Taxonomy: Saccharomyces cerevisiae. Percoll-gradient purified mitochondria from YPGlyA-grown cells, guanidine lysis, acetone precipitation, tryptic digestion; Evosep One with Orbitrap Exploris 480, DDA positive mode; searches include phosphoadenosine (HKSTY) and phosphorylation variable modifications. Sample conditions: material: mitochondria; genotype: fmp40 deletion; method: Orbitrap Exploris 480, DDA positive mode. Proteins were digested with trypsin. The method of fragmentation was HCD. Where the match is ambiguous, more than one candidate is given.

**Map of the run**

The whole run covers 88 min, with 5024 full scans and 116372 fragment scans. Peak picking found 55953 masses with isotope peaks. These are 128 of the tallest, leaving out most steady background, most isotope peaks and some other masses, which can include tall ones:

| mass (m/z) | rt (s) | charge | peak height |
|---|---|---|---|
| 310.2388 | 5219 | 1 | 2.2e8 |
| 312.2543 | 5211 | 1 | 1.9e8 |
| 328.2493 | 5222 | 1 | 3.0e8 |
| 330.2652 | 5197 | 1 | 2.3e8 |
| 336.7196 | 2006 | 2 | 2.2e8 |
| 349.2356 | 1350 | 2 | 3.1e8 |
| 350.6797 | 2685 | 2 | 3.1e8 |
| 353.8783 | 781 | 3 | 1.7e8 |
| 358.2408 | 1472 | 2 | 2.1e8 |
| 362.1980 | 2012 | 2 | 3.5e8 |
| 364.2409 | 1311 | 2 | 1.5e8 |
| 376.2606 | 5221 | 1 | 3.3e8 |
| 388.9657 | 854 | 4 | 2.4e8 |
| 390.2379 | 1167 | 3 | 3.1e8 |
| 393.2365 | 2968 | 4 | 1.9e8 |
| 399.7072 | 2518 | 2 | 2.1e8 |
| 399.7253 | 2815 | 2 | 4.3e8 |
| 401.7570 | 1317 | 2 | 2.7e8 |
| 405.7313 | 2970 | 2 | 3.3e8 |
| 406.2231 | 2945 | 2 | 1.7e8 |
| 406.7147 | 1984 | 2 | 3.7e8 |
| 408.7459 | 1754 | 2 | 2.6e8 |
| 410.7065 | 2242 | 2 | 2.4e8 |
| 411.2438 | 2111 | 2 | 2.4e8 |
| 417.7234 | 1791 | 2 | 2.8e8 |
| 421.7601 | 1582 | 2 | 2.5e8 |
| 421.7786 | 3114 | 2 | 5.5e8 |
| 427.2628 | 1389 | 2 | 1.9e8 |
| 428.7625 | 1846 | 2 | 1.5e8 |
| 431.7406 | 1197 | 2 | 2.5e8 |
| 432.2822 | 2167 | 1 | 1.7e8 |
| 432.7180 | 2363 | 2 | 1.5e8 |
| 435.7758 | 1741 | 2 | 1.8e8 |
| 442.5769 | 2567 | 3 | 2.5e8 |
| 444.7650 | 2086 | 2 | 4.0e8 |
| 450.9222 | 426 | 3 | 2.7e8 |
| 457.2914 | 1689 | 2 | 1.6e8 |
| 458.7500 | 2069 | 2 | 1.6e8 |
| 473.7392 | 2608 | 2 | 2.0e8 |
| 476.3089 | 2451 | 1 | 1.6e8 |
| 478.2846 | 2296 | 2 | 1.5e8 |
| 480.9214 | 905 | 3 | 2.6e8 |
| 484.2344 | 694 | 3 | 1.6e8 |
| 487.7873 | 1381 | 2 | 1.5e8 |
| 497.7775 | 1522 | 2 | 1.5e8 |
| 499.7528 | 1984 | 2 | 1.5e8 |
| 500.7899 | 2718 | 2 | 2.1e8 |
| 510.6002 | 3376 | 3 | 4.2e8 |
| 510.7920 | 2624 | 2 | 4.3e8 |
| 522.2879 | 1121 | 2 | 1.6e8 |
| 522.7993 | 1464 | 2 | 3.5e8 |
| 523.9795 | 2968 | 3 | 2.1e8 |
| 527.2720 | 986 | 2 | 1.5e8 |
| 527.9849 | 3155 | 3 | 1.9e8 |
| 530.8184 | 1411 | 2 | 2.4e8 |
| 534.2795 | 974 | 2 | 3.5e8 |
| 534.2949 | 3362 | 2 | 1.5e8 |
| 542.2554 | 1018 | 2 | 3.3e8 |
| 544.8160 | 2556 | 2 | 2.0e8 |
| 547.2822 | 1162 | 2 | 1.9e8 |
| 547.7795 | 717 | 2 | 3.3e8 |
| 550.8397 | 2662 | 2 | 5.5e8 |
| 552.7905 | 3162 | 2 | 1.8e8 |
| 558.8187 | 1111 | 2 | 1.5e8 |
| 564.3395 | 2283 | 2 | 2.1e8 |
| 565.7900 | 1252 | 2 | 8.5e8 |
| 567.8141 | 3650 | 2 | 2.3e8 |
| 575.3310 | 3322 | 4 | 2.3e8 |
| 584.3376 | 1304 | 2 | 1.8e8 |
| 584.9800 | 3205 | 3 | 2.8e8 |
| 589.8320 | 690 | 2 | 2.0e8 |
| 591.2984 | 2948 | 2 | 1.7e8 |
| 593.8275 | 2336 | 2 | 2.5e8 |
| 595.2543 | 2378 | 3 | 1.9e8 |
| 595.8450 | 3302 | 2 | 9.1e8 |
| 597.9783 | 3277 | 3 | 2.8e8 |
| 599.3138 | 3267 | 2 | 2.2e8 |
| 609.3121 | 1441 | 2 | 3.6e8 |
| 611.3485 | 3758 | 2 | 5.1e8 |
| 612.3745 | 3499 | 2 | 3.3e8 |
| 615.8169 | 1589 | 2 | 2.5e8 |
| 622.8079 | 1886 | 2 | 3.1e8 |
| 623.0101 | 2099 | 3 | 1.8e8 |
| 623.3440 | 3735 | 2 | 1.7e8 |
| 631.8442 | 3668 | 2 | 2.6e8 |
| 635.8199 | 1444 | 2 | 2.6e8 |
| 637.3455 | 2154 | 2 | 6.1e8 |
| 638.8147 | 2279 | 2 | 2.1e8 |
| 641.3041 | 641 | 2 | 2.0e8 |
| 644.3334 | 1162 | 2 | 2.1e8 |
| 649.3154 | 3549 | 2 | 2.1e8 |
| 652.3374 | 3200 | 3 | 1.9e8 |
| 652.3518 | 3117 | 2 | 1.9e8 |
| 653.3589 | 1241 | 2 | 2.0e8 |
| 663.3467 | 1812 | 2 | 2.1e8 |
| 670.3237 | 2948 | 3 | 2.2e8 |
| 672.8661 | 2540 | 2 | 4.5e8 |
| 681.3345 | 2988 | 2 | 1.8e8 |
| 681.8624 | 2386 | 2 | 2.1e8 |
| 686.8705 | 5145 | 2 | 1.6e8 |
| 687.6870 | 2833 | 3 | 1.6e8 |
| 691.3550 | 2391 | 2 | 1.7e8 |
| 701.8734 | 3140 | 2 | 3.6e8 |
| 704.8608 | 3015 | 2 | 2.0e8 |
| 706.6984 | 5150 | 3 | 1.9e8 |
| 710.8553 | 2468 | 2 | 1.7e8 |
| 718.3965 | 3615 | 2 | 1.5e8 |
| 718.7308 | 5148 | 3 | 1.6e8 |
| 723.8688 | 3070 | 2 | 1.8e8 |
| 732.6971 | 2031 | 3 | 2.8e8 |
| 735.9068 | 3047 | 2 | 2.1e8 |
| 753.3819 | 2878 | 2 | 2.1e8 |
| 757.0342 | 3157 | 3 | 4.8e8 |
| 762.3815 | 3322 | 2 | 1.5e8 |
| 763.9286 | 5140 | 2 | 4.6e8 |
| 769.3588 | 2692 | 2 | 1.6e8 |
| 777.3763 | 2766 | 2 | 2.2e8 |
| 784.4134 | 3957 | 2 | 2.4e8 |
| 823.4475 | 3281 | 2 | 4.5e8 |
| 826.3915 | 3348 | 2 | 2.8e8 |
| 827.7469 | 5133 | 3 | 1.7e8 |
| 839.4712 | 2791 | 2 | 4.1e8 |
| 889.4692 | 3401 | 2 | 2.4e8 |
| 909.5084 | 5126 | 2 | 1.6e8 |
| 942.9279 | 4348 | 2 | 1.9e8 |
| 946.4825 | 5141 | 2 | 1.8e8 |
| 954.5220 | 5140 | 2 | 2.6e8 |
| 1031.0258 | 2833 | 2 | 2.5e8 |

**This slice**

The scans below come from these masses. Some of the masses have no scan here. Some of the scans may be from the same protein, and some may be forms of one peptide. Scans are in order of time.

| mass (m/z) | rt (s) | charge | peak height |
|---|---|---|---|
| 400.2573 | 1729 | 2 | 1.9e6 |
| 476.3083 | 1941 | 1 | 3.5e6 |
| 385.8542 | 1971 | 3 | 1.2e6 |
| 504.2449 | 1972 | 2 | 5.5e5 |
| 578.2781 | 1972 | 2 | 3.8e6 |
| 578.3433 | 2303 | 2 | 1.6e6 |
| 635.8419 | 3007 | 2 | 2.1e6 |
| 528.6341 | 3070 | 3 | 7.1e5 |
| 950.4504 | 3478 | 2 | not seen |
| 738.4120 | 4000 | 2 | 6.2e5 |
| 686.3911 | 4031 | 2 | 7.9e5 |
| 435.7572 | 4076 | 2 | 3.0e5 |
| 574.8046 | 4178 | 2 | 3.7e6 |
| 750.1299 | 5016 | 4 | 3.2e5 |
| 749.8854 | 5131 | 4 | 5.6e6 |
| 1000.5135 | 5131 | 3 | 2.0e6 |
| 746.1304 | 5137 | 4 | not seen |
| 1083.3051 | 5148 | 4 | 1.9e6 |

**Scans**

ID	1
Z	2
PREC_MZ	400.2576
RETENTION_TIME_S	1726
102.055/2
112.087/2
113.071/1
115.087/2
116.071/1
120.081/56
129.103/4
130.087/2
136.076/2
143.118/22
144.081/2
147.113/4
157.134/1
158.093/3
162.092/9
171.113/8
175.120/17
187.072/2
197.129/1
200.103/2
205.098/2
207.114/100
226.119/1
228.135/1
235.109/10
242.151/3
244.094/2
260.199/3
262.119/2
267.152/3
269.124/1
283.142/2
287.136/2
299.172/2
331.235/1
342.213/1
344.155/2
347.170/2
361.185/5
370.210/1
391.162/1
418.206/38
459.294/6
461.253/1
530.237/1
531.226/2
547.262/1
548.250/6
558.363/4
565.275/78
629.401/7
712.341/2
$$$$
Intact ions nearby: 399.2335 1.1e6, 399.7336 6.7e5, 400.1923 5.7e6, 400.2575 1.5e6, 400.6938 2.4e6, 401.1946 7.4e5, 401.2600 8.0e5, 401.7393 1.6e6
Peak identities:
* 143.118 = a2
* 171.113 = b2
* 629.401 = y7
* 459.294 = y5
* 129.103 = y1-H2O
* 147.113 = y1
* 558.363 = y6
* 260.199 = y2
* 242.151 = b3
* 130.087 = y1-NH3
* 331.235 = y3
What it could be: {"GLAVGAALK": 0.85, "other": 0.15}
From: Pyruvate dehydrogenase E1 component subunit beta, mitochondrial (PDB1, P32473)

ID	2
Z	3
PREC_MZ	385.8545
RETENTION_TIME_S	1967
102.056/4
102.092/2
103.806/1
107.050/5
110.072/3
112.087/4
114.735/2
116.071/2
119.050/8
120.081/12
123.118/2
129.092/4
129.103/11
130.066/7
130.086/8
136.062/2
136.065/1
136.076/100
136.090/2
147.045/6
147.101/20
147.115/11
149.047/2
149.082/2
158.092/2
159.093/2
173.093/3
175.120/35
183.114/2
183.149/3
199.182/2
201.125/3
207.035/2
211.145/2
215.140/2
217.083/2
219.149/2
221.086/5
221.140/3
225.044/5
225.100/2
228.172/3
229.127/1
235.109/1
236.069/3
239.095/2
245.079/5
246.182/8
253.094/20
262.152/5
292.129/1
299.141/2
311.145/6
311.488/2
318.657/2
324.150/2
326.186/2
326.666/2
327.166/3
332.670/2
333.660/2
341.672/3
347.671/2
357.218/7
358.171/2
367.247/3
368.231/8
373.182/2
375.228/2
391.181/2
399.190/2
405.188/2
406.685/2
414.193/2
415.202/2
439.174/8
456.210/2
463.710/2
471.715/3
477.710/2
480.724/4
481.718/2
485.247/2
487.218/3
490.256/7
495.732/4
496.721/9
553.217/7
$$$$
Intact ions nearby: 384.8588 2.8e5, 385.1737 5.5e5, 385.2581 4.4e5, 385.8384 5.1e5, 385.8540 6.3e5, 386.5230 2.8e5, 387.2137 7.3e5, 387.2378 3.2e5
Peak identities:
* 253.094 = b2
* 129.103 = y1-H2O
* 147.115 = y1
* 439.174 = b3
* 130.086 = y1-NH3
* 246.182 = y2
* 553.217 = b4
* 490.256 = y4
* 357.218 = y3-H2O
* 102.056 = Imm-E
* 228.172 = y2-H2O
* 110.072 = Imm-H
* 375.228 = y3
* 159.093 = Imm-W
* 225.100 = a2
What it could be: {"DHWNLDEVK": 0.99}
From: Obg-like ATPase homolog (YLF2, P38746)

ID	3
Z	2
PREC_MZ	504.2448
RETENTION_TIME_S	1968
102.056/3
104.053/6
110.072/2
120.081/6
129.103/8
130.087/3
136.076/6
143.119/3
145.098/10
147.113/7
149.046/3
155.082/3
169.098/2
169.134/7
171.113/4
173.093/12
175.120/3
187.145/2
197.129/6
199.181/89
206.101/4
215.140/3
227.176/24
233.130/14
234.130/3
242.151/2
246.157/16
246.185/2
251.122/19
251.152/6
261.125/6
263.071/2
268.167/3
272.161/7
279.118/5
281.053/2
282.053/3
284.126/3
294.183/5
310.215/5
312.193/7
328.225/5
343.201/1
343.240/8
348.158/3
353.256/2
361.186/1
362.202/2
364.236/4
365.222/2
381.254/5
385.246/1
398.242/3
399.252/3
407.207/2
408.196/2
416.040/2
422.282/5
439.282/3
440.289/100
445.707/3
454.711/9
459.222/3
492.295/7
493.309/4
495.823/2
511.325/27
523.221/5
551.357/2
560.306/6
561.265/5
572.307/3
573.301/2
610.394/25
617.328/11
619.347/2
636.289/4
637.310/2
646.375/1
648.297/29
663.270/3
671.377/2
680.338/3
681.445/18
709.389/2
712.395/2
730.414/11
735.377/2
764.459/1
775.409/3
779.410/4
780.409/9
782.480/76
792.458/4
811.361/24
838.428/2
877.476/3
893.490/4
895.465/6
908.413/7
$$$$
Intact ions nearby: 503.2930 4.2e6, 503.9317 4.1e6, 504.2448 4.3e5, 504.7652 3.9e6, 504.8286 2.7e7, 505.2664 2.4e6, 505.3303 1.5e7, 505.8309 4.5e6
Peak identities:
* 648.297 = y6
* 811.361 = y7
* 246.157 = y2
* 454.711 = y8++
* 908.413 = y8
* 169.134 = a2
* 197.129 = b2
* 136.076 = Imm-Y
* 561.265 = y5
* 102.056 = Imm-E
* 445.707 = y8-H2O++
* 175.120 = y1
* 361.186 = y3
What it could be: {"VPYSAEDAR": 0.90}
From: Pyruvate dehydrogenase E1 component subunit beta, mitochondrial (PDB1, P32473)

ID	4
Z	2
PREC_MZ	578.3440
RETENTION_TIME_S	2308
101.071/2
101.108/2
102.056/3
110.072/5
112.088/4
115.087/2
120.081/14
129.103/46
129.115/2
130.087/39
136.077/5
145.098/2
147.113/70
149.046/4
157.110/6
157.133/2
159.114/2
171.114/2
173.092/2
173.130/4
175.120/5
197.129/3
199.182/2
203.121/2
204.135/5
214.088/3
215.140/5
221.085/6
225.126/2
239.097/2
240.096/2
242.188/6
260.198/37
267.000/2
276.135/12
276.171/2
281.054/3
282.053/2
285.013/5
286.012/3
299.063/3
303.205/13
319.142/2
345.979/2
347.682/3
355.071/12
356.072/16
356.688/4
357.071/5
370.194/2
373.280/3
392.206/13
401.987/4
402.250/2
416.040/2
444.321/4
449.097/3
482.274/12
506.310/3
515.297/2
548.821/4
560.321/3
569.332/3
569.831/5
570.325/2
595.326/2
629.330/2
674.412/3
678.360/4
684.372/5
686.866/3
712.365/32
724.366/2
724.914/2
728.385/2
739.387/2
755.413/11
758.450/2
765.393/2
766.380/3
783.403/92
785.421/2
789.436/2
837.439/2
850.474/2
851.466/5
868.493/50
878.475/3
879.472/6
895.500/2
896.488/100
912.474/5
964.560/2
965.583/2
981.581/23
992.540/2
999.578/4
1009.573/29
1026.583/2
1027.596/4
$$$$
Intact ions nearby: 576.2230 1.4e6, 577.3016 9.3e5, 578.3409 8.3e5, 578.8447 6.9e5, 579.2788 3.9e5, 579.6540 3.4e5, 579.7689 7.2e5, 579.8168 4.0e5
Peak identities:
* 896.488 = b8
* 783.403 = b7
* 147.113 = y1
* 868.493 = a8
* 129.103 = y1-H2O
* 130.087 = y1-NH3
* 260.198 = y2
* 712.365 = b6
* 1009.573 = b9
* 981.581 = a9
* 392.206 = b7++
* 482.274 = b4
* 755.413 = a7
* 242.188 = y2-H2O
* 569.831 = prec-NH3++
* 684.372 = a6
* 999.578 = y9
* 444.321 = y4
* 356.688 = b6++
* 112.088 = Imm-R-NH3
* 347.682 = b6-H2O++
* 674.412 = y6
* 102.056 = Imm-E
* 878.475 = b8-H2O
* 373.280 = y3
* 569.332 = prec-H2O++
* 766.380 = b7-NH3
* 992.540 = b9-NH3
* 101.108 = Imm-K
* 129.115 = a1
* 789.436 = y7
* 765.393 = b7-H2O
What it could be: {"RPLDTEAIIK": 0.99}
From: Pyruvate dehydrogenase E1 component subunit beta, mitochondrial (PDB1, P32473)

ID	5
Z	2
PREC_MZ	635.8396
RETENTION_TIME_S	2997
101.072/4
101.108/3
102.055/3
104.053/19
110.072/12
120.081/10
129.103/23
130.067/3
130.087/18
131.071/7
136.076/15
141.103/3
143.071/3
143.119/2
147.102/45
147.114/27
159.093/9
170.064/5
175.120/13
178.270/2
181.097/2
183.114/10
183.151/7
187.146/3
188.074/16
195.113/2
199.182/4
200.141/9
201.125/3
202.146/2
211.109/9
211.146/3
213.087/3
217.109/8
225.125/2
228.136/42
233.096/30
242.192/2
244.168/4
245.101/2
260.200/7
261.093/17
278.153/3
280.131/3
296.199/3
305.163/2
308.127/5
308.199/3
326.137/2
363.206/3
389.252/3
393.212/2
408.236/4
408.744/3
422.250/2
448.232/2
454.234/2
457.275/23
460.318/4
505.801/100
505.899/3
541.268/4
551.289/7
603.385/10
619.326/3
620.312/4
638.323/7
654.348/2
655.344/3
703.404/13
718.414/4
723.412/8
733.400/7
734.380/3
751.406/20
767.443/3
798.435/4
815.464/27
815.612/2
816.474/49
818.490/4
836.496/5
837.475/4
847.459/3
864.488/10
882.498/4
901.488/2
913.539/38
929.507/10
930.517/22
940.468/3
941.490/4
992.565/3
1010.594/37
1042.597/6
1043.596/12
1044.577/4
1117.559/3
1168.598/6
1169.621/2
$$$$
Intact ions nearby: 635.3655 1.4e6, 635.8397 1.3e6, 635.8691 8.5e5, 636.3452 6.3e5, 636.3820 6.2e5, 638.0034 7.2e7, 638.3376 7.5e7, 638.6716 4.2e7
Peak identities:
* 505.801 = y9++
* 228.136 = int(LN)
* 913.539 = y8
* 1010.594 = y9
* 233.096 = a2
* 147.114 = y1
* 457.275 = y8++
* 129.103 = y1-H2O
* 104.053 = Imm-M
* 130.087 = y1-NH3
* 261.093 = b2
* 703.404 = y6
* 183.114 = int(SL-H2O)
* 200.141 = int(LN-CO)
* 260.200 = y2
* 551.289 = int(PPLNE)
* 638.323 = int(PPLNES)
* 183.151 = int(PL-CO)
* 460.318 = y4
* 541.268 = int(PLNES)
* 211.146 = int(PL)
* 408.744 = y7++
* 201.125 = int(SL)
* 101.108 = Imm-K
* 308.199 = int(PPL)
* 102.055 = Imm-E
* 454.234 = int(PLNE)
* 195.113 = int(PP)
* 654.348 = int(PLNESL)
What it could be: {"MEPPLNESLLK": 0.99}
From: Obg-like ATPase homolog (YLF2, P38746)

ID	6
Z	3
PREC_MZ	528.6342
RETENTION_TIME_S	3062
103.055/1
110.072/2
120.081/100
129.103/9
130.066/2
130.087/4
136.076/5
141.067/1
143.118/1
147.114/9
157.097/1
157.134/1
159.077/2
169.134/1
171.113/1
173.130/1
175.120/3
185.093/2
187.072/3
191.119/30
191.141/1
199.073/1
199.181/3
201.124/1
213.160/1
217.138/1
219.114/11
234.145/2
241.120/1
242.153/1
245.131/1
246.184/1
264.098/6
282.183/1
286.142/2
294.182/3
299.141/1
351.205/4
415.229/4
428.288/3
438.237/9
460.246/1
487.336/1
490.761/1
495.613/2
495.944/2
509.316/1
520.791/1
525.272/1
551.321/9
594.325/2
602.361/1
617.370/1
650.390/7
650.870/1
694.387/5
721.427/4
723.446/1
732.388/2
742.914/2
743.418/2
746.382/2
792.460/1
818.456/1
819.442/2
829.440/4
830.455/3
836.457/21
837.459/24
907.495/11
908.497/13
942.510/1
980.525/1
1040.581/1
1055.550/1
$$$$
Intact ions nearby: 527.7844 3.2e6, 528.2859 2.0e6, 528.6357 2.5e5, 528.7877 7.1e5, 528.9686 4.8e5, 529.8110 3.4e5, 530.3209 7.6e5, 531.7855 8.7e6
Peak identities:
* 120.081 = Imm-F
* 147.114 = y1
* 129.103 = y1-H2O
* 694.387 = y12++
* 130.087 = y1-NH3
* 743.418 = y13++ isotope
* 495.944 = y13+++ isotope
* 495.613 = y13+++
* 742.914 = y13++
* 594.325 = y10++
* 650.870 = y11++
* 169.134 = a2
* 1040.581 = y9
* 520.791 = y9++
* 246.184 = y2
What it could be: {"VPSLFPRPLEDSVK": 0.99}
From: Cardiolipin-specific deacylase 1, mitochondrial (CLD1, P53264)

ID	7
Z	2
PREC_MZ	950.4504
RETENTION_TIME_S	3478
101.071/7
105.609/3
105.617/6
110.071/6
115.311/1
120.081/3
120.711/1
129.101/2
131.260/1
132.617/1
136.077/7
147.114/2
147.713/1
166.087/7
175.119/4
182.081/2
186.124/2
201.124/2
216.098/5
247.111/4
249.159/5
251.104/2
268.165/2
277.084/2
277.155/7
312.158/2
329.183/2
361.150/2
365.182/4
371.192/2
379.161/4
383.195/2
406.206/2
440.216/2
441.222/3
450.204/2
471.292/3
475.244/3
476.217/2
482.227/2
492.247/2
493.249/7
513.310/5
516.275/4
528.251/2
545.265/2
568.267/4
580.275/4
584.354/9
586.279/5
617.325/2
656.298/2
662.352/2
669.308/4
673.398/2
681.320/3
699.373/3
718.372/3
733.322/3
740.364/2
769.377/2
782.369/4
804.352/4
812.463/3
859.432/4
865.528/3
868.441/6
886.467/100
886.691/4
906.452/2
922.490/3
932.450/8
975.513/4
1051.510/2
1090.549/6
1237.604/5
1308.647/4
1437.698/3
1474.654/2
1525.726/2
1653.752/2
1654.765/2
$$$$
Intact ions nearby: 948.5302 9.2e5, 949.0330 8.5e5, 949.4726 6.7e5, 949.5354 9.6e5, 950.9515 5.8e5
Peak identities:
* 584.354 = y5
* 136.077 = Imm-Y
* 101.071 = Imm-Q
* 1090.549 = y9
* 513.310 = y4
* 1237.604 = y10
* 975.513 = y8
* 1308.647 = y11
* 247.111 = b2
* 175.119 = y1
* 120.081 = Imm-F
* 699.373 = y6
* 1437.698 = y12
* 812.463 = y7
* 1654.765 = y14 isotope
* 1653.752 = y14
What it could be: {"VM(ox)ESEAFDYLDAPIQR": 0.99}
From: Pyruvate dehydrogenase E1 component subunit beta, mitochondrial (PDB1, P32473)

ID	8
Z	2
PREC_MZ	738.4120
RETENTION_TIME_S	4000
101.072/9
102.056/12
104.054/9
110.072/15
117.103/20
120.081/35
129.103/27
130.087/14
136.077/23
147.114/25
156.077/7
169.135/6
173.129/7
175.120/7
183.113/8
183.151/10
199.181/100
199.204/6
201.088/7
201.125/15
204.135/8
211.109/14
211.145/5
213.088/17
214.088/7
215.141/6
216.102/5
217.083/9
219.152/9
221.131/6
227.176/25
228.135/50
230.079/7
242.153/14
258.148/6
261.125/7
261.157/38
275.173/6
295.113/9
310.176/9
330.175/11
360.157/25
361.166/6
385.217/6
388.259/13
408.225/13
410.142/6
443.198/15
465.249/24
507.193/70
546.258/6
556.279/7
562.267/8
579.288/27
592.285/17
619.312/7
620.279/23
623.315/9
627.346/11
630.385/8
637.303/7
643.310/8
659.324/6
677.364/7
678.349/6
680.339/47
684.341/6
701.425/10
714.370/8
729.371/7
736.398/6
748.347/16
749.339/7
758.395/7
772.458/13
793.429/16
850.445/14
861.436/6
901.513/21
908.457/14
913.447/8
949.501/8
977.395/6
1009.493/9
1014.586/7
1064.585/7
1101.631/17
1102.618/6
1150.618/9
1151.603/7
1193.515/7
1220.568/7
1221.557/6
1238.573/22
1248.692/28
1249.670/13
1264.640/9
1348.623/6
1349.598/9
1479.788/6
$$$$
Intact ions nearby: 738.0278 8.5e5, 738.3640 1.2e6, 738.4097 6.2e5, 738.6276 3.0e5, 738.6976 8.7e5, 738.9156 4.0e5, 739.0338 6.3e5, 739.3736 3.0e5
Peak identities:
* 228.135 = b2
* 120.081 = Imm-F
* 1248.692 = y11
* 129.103 = y1-H2O
* 147.114 = y1
* 901.513 = y8
* 1101.631 = y10
* 211.109 = b2-NH3
* 130.087 = y1-NH3
* 772.458 = y7
* 388.259 = y3
* 102.056 = Imm-E
* 701.425 = y6
* 101.072 = Imm-Q
* 630.385 = y5
* 1014.586 = y9
* 258.148 = y2-NH3
* 275.173 = y2
What it could be: {"VQFSLEAAEILQK": 0.99}
From: Pyruvate dehydrogenase E1 component subunit beta, mitochondrial (PDB1, P32473)

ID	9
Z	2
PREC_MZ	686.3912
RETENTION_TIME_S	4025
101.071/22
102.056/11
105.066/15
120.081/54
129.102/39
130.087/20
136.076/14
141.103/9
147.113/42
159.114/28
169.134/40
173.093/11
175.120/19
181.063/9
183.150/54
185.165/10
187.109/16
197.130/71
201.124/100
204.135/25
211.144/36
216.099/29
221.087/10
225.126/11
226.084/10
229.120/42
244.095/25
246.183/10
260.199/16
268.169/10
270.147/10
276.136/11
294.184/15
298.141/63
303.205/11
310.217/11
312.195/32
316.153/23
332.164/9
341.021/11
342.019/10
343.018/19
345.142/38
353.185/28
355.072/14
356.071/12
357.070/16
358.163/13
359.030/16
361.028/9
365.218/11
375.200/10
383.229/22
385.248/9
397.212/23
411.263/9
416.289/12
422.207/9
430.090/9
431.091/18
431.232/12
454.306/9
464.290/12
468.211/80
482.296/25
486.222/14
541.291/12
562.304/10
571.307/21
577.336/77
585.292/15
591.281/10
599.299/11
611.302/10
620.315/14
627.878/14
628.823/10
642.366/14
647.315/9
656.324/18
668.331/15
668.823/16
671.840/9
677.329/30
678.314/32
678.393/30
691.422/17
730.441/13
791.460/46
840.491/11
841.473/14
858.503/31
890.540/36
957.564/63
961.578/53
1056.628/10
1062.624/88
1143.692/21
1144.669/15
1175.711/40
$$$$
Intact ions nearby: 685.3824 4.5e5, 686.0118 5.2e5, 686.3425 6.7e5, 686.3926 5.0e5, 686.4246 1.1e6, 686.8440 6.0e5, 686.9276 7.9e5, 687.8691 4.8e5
Peak identities:
* 201.124 = a2
* 957.564 = y8
* 298.141 = b3-H2O
* 229.120 = b2
* 147.113 = y1
* 129.102 = y1-H2O
* 858.503 = y7
* 316.153 = b3
* 397.212 = b4-H2O
* 101.071 = Imm-Q
* 130.087 = y1-NH3
* 260.199 = y2
* 841.473 = y7-NH3
* 486.222 = int(QDEL)
* 730.441 = y6
* 358.163 = int(DEL)
* 102.056 = Imm-E
* 840.491 = y7-H2O
* 1056.628 = y9
What it could be: {"DLSVVQDELILK": 0.99}
From: Obg-like ATPase homolog (YLF2, P38746)
Probably co-isolated: VPLTAVLTPSFVK [z=2] - b2 197.130, y2 246.183, b3 310.217, b4 411.263, y5 577.336, y8 890.540, y9 961.578, y10 1062.624, y11 1175.711

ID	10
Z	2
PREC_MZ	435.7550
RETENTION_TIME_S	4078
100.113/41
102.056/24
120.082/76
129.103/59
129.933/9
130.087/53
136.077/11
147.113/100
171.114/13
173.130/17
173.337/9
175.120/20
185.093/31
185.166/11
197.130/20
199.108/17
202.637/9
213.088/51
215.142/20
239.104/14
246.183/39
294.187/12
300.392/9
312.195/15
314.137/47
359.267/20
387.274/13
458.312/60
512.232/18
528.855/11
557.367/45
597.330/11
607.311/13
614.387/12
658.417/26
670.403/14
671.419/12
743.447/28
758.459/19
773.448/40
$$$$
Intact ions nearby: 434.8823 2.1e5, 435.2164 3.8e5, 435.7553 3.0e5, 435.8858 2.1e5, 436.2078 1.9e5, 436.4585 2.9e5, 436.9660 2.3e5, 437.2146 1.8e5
Peak identities:
* 147.113 = y1
* 129.103 = y1-H2O
* 130.087 = y1-NH3
* 213.088 = b2
* 314.137 = b3
* 557.367 = y5
* 773.448 = y7
* 246.183 = y2
* 185.093 = a2
* 658.417 = y6
* 215.142 = int(TI)
* 197.130 = int(TI-H2O)
* 359.267 = y3
* 512.232 = b5
* 199.108 = int(TP)
* 312.195 = int(PTI)
* 171.114 = int(TP-CO)
* 607.311 = b6-H2O
What it could be: {"PDTPTIVK": 0.90}
From: Pyruvate dehydrogenase E1 component subunit beta, mitochondrial (PDB1, P32473)

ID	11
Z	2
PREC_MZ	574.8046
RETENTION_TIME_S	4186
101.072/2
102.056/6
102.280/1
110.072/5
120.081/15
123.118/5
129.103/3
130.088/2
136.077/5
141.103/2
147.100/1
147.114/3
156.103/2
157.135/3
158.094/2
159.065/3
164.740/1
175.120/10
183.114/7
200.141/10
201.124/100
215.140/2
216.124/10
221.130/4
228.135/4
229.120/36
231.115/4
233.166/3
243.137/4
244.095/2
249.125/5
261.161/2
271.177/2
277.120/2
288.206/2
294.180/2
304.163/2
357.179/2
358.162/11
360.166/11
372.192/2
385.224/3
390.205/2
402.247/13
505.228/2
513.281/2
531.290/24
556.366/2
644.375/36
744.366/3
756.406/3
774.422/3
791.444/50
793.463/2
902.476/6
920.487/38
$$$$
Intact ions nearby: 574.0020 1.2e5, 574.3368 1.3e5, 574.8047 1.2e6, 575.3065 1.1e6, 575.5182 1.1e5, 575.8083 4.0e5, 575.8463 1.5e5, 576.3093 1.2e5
Peak identities:
* 201.124 = a2
* 791.444 = y6
* 920.487 = y7
* 644.375 = y5
* 229.120 = b2
* 531.290 = y4
* 120.081 = Imm-F
* 402.247 = y3
* 358.162 = b3
* 200.141 = int(NI-CO)
* 175.120 = y1
* 902.476 = y7-H2O
* 102.056 = Imm-E
* 249.125 = int(EF-CO)
* 228.135 = int(NI)
* 243.137 = int(LE)
* 385.224 = y3-NH3
* 233.166 = int(FL-CO)
* 774.422 = y6-NH3
* 261.161 = int(FL)
* 215.140 = int(LE-CO)
* 244.095 = int(EN)
* 158.094 = y1-NH3
* 288.206 = y2
* 357.179 = int(LEN)
* 513.281 = y4-H2O
* 505.228 = b4
* 277.120 = int(EF)
* 372.192 = int(LEF-H2O)
* 390.205 = int(LEF)
* 271.177 = y2-NH3
What it could be: {"DLEFLENIR": 0.99}
From: Obg-like ATPase homolog (YLF2, P38746)

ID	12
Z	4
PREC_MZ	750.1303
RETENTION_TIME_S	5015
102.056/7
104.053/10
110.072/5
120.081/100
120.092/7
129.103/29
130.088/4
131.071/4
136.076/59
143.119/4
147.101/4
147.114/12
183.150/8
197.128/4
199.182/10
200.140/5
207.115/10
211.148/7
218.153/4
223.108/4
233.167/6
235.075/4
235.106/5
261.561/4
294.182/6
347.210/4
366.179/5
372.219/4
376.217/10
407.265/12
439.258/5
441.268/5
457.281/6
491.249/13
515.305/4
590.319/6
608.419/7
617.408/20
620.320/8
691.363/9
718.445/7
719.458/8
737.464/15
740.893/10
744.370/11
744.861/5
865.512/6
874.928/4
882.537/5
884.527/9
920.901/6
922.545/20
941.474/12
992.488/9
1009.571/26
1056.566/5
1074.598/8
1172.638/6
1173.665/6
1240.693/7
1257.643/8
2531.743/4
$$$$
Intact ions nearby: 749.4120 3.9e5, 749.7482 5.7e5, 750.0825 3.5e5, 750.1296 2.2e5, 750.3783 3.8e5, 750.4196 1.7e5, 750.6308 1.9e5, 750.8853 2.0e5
Peak identities:
* 120.081 = Imm-F
* 129.103 = y1-H2O
* 737.464 = b7
* 491.249 = y5
* 941.474 = y9
* 147.114 = y1
* 744.370 = y14++
* 376.217 = y4
* 104.053 = Imm-M
* 884.527 = b8
* 719.458 = b7-H2O
* 102.056 = Imm-E
* 608.419 = b6
* 590.319 = y6
* 439.258 = int(PIVE)
* 110.072 = Imm-H
* 200.140 = y2-H2O
* 366.179 = int(IDH)
* 874.928 = y16++
* 130.088 = y1-NH3
* 218.153 = y2
* 143.119 = a2
What it could be: {"GLKPIVEFMSFNFSM(ox)QAIDHVVN(deam)SAAK": 0.90}
From: Pyruvate dehydrogenase E1 component subunit beta, mitochondrial (PDB1, P32473)

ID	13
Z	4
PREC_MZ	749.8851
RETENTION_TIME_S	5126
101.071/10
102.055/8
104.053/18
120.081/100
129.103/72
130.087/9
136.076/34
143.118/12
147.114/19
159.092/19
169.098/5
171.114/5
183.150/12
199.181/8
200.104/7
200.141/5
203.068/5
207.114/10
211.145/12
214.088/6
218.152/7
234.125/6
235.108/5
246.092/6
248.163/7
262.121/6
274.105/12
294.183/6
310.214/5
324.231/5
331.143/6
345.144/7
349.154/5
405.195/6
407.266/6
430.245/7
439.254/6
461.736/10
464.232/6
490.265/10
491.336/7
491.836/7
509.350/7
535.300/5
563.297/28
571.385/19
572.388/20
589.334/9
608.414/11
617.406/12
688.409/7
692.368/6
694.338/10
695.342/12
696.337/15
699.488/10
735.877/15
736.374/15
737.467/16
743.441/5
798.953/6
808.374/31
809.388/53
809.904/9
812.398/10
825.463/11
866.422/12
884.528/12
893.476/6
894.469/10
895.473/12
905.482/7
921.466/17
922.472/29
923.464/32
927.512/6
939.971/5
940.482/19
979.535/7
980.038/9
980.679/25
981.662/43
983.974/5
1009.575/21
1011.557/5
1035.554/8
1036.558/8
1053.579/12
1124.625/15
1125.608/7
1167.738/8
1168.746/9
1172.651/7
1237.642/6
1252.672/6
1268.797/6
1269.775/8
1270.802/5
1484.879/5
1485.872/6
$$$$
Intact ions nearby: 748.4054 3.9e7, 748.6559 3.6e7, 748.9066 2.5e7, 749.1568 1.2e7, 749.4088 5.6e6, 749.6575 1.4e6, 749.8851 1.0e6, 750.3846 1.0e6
Compared with scan 12, this peptide measures about 0.98 Da lighter. The peaks in common include that scan's b6, b7, b8, y1 and y2. Moved by the same mass: scan 12's y5 to 490.265, y6 to 589.334, y9 to 940.482.
Peak identities:
* 120.081 = Imm-F
* 129.103 = y1-H2O
* 923.464 = y9-NH3
* 922.472 = y9-H2O
* 147.114 = y1
* 940.482 = y9
* 104.053 = Imm-M
* 737.467 = b7
* 736.374 = y14++ isotope
* 735.877 = y14++
* 1124.625 = y11
* 866.422 = y16++
* 884.528 = b8
* 143.118 = a2
* 1053.579 = y10
* 608.414 = b6
* 825.463 = y8
* 101.071 = Imm-Q
* 490.265 = y5
* 461.736 = y9-H2O++
* 130.087 = y1-NH3
* 589.334 = y6
* 1036.558 = y10-NH3
* 102.055 = Imm-E
* 1035.554 = y10-H2O
* 509.350 = b5
* 218.152 = y2
* 491.336 = b5-H2O
* 688.409 = y7
* 692.368 = y13++
* 331.143 = int(MQA)
* 1252.672 = y12
* 939.971 = y17++
* 200.141 = y2-H2O
* 349.154 = int(SFN)
* 171.114 = b2
* 310.214 = int(PIV)
What it could be: {"GLKPIVEFM(ox)SFNFSMQAIDHVVNSAAK": 0.99}
From: Pyruvate dehydrogenase E1 component subunit beta, mitochondrial (PDB1, P32473)

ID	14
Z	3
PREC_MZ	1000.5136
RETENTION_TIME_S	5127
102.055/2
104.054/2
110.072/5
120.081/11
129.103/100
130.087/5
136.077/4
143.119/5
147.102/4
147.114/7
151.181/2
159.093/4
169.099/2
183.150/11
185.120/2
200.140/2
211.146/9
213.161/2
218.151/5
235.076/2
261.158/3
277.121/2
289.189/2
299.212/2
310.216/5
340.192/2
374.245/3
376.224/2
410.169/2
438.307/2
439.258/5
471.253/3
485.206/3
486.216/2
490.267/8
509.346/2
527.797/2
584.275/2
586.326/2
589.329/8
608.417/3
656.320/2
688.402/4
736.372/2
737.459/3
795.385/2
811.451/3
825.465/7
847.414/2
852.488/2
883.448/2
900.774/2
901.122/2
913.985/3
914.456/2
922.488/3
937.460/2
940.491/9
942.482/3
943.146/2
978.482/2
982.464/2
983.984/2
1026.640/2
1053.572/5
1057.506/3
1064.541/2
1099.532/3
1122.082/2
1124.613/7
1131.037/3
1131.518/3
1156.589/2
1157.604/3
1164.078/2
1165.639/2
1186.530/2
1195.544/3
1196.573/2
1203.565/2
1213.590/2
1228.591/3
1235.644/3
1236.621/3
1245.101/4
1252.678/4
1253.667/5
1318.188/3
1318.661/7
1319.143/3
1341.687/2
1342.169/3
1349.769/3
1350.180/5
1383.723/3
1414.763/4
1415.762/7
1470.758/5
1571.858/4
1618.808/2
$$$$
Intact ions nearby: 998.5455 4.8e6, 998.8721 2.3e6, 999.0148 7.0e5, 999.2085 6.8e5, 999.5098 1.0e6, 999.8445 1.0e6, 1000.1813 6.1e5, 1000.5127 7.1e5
Peak identities:
* 129.103 = y1-H2O
* 120.081 = Imm-F
* 940.491 = y9
* 589.329 = y6
* 490.267 = y5
* 147.114 = y1
* 825.465 = y8
* 1124.613 = y11
* 1350.180 = y24++
* 143.119 = a2
* 1470.758 = y14
* 1053.572 = y10
* 130.087 = y1-NH3
* 218.151 = y2
* 310.216 = int(PIV)
* 110.072 = Imm-H
* 439.258 = int(PIVE)
* 1252.678 = y12
* 688.402 = y7
* 1245.101 = y22++
* 1195.544 = y21++
* 1235.644 = y12-NH3
* 1057.506 = y19++
* 1383.723 = y13
* 922.488 = y9-H2O
* 1131.037 = y20++
* 737.459 = b7
* 608.417 = b6
* 937.460 = b16++
* 983.984 = y18++
* 376.224 = y4
* 1186.530 = y21-H2O++
* 1196.573 = b21-NH3++
* 104.054 = Imm-M
* 509.346 = b5
* 299.212 = b3
* 289.189 = y3
* 102.055 = Imm-E
* 586.326 = int(PIVEF)
* 200.140 = y2-H2O
What it could be: {"GLKPIVEFM(ox)SFN(deam)FSMQAIDHVVNSAAK as its M+2 isotope": 0.70, "GLKPIVEFM(ox)SFNFSMQ(deam)AIDHVVNSAAK as its M+2 isotope": 0.10, "GLKPIVEFM(ox)SFNFSMQAIDHVVNSAAK as its M+3 isotope": 0.05}
The extra dalton could be deamidation or an isotope peak.
From: Pyruvate dehydrogenase E1 component subunit beta, mitochondrial (PDB1, P32473)

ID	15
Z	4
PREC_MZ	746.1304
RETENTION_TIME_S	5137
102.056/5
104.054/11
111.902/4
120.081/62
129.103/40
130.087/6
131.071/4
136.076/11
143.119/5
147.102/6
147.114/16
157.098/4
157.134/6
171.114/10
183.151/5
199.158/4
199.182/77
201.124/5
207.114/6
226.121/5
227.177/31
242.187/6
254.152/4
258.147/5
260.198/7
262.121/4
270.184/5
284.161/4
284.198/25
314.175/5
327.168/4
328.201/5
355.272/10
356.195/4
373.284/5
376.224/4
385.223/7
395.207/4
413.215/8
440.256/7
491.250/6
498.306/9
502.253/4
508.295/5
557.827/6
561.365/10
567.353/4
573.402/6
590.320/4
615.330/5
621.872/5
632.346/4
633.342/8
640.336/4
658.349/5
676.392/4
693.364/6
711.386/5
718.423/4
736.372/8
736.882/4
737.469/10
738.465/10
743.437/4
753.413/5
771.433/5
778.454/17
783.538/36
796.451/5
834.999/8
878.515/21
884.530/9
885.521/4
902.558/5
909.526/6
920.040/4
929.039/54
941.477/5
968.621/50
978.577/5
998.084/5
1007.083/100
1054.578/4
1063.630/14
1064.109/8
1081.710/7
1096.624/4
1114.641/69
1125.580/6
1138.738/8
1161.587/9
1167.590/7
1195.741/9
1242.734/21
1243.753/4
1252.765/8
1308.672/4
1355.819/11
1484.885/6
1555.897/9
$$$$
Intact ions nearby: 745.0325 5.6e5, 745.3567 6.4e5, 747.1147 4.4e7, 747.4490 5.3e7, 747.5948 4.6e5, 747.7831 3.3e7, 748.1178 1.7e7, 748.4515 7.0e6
Compared with scan 12, the neutral mass is about 16.00 Da lighter. Recurring here: scan 12's b7, b8, y1, y4, y5, y6 and y9. Shifted by that mass, divided by the ion's charge: scan 12's y14++ to 736.372.
Peak identities:
* 120.081 = Imm-F
* 129.103 = y1-H2O
* 147.114 = y1
* 104.054 = Imm-M
* 171.114 = b2
* 737.469 = b7
* 884.530 = b8
* 736.372 = y14++
* 130.087 = y1-NH3
* 491.250 = y5
* 143.119 = a2
* 508.295 = b9++
* 102.056 = Imm-E
* 941.477 = y9
* 201.124 = y2-NH3
* 1054.578 = y10
* 376.224 = y4
* 590.320 = y6
What it could be: {"GLKPIVEFMSFNFSMQAIDHVVN(deam)SAAK": 0.90}
From: Pyruvate dehydrogenase E1 component subunit beta, mitochondrial (PDB1, P32473)

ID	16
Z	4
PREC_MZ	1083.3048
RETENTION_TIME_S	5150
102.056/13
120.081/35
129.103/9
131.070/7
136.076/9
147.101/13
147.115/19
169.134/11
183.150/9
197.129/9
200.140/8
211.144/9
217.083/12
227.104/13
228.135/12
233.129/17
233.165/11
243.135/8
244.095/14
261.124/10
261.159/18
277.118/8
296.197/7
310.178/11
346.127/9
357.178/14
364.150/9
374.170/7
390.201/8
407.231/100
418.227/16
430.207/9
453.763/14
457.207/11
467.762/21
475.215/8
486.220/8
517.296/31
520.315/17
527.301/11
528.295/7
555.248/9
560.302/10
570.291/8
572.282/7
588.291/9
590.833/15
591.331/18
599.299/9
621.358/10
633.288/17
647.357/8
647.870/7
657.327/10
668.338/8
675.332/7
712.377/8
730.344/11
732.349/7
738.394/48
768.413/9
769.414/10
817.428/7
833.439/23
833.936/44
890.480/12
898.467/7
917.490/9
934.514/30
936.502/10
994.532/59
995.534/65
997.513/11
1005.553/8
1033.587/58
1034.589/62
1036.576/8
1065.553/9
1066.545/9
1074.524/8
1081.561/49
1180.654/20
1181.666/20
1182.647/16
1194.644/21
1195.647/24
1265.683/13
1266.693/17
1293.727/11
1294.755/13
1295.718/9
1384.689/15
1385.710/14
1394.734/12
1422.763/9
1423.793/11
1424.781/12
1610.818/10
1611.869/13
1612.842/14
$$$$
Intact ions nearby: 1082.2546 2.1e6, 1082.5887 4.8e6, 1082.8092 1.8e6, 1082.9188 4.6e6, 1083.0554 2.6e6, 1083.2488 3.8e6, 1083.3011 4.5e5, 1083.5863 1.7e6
Peak identities:
* 407.231 = y3
* 995.534 = y8 isotope
* 1034.589 = b10 isotope
* 994.532 = y8
* 1033.587 = b10
* 1081.561 = y9
* 738.394 = b7
* 833.936 = b15++ isotope
* 120.081 = Imm-F
* 517.296 = b10++
* 934.514 = b9
* 1195.647 = y10 isotope
* 833.439 = b15++
* 1194.644 = y10
* 467.762 = b9++
* 1181.666 = b11 isotope
* 1180.654 = b11
* 147.115 = y1
* 591.331 = b11++ isotope
* 261.159 = int(FL)
* 520.315 = y4
* 1266.693 = y11 isotope
* 233.129 = int(PY-CO)
* 418.227 = b8++
* 590.833 = b11++
* 244.095 = int(EN)
* 357.178 = int(LEN)
* 1265.683 = y11
* 102.056 = Imm-E
* 227.104 = int(PE)
* 1394.734 = y12
* 217.083 = int(ES)
* 310.178 = y2
* 169.134 = int(PV-CO)
* 1293.727 = b12
* 527.301 = b5
* 233.165 = int(FL-CO)
* 621.358 = y5
* 261.124 = int(PY)
* 1610.818 = y14
* 197.129 = int(PV)
* 364.150 = int(ESF)
* 129.103 = y1-H2O
* 183.150 = int(LP-CO)
* 136.076 = Imm-Y
* 211.144 = int(LP)
* 917.490 = b9-NH3
* 346.127 = int(SEE)
* 243.135 = int(LE)
* 390.201 = y3-NH3
* 277.118 = int(FE)
* 486.220 = int(LENE)
* 374.170 = int(PEF)
* 296.197 = int(PVV)
* 817.428 = b8-H2O
What it could be: {"AAIRDPNPVVFLENELLYGESFEISEEALSPEFTLPYK as its M+3 isotope": 0.75, "AAIRDPNPVVFLEN(deam)ELLYGESFEISEEALSPEFTLPYK as its M+2 isotope": 0.20}
The extra dalton could be deamidation or an isotope peak.
From: Pyruvate dehydrogenase E1 component subunit beta, mitochondrial (PDB1, P32473)

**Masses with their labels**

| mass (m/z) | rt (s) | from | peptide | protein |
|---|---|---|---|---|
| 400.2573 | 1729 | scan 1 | GLAVGAALK | PDB1 |
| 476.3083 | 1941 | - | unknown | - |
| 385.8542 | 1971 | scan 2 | DHWNLDEVK | YLF2 |
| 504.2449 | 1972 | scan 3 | VPYSAEDAR | PDB1 |
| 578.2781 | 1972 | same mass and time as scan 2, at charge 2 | DHWNLDEVK | YLF2 |
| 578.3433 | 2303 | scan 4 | RPLDTEAIIK | PDB1 |
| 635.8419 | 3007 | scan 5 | MEPPLNESLLK | YLF2 |
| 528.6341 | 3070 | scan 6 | VPSLFPRPLEDSVK | CLD1 |
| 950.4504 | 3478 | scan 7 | VM(ox)ESEAFDYLDAPIQR | PDB1 |
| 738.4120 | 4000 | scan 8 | VQFSLEAAEILQK | PDB1 |
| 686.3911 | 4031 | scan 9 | DLSVVQDELILK | YLF2 |
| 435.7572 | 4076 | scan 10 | PDTPTIVK | PDB1 |
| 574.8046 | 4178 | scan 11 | DLEFLENIR | YLF2 |
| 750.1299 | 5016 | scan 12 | GLKPIVEFMSFNFSM(ox)QAIDHVVN(deam)SAAK | PDB1 |
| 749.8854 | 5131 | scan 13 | GLKPIVEFM(ox)SFNFSMQAIDHVVNSAAK | PDB1 |
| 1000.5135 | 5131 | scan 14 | GLKPIVEFM(ox)SFN(deam)FSMQAIDHVVNSAAK as its M+2 isotope (uncertain) | PDB1 |
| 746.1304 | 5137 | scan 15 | GLKPIVEFMSFNFSMQAIDHVVN(deam)SAAK | PDB1 |
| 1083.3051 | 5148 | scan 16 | AAIRDPNPVVFLENELLYGESFEISEEALSPEFTLPYK as its M+3 isotope (uncertain) | PDB1 |

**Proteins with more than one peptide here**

- Scans 1, 3, 4, 7, 8, 10, 12, 13, 14, 15 and 16: 8 peptides of Pyruvate dehydrogenase E1 component subunit beta, mitochondrial (PDB1, P32473). These scans cover residues 100-135, 182-190, 195-232, 251-263, 278-287, 315-330 and 350-357 of its 366 residues.
- Scans 2, 5, 9 and 11: 4 peptides of Obg-like ATPase homolog (YLF2, P38746). These scans cover residues 139-159, 204-212 and 364-374 of its 405 residues.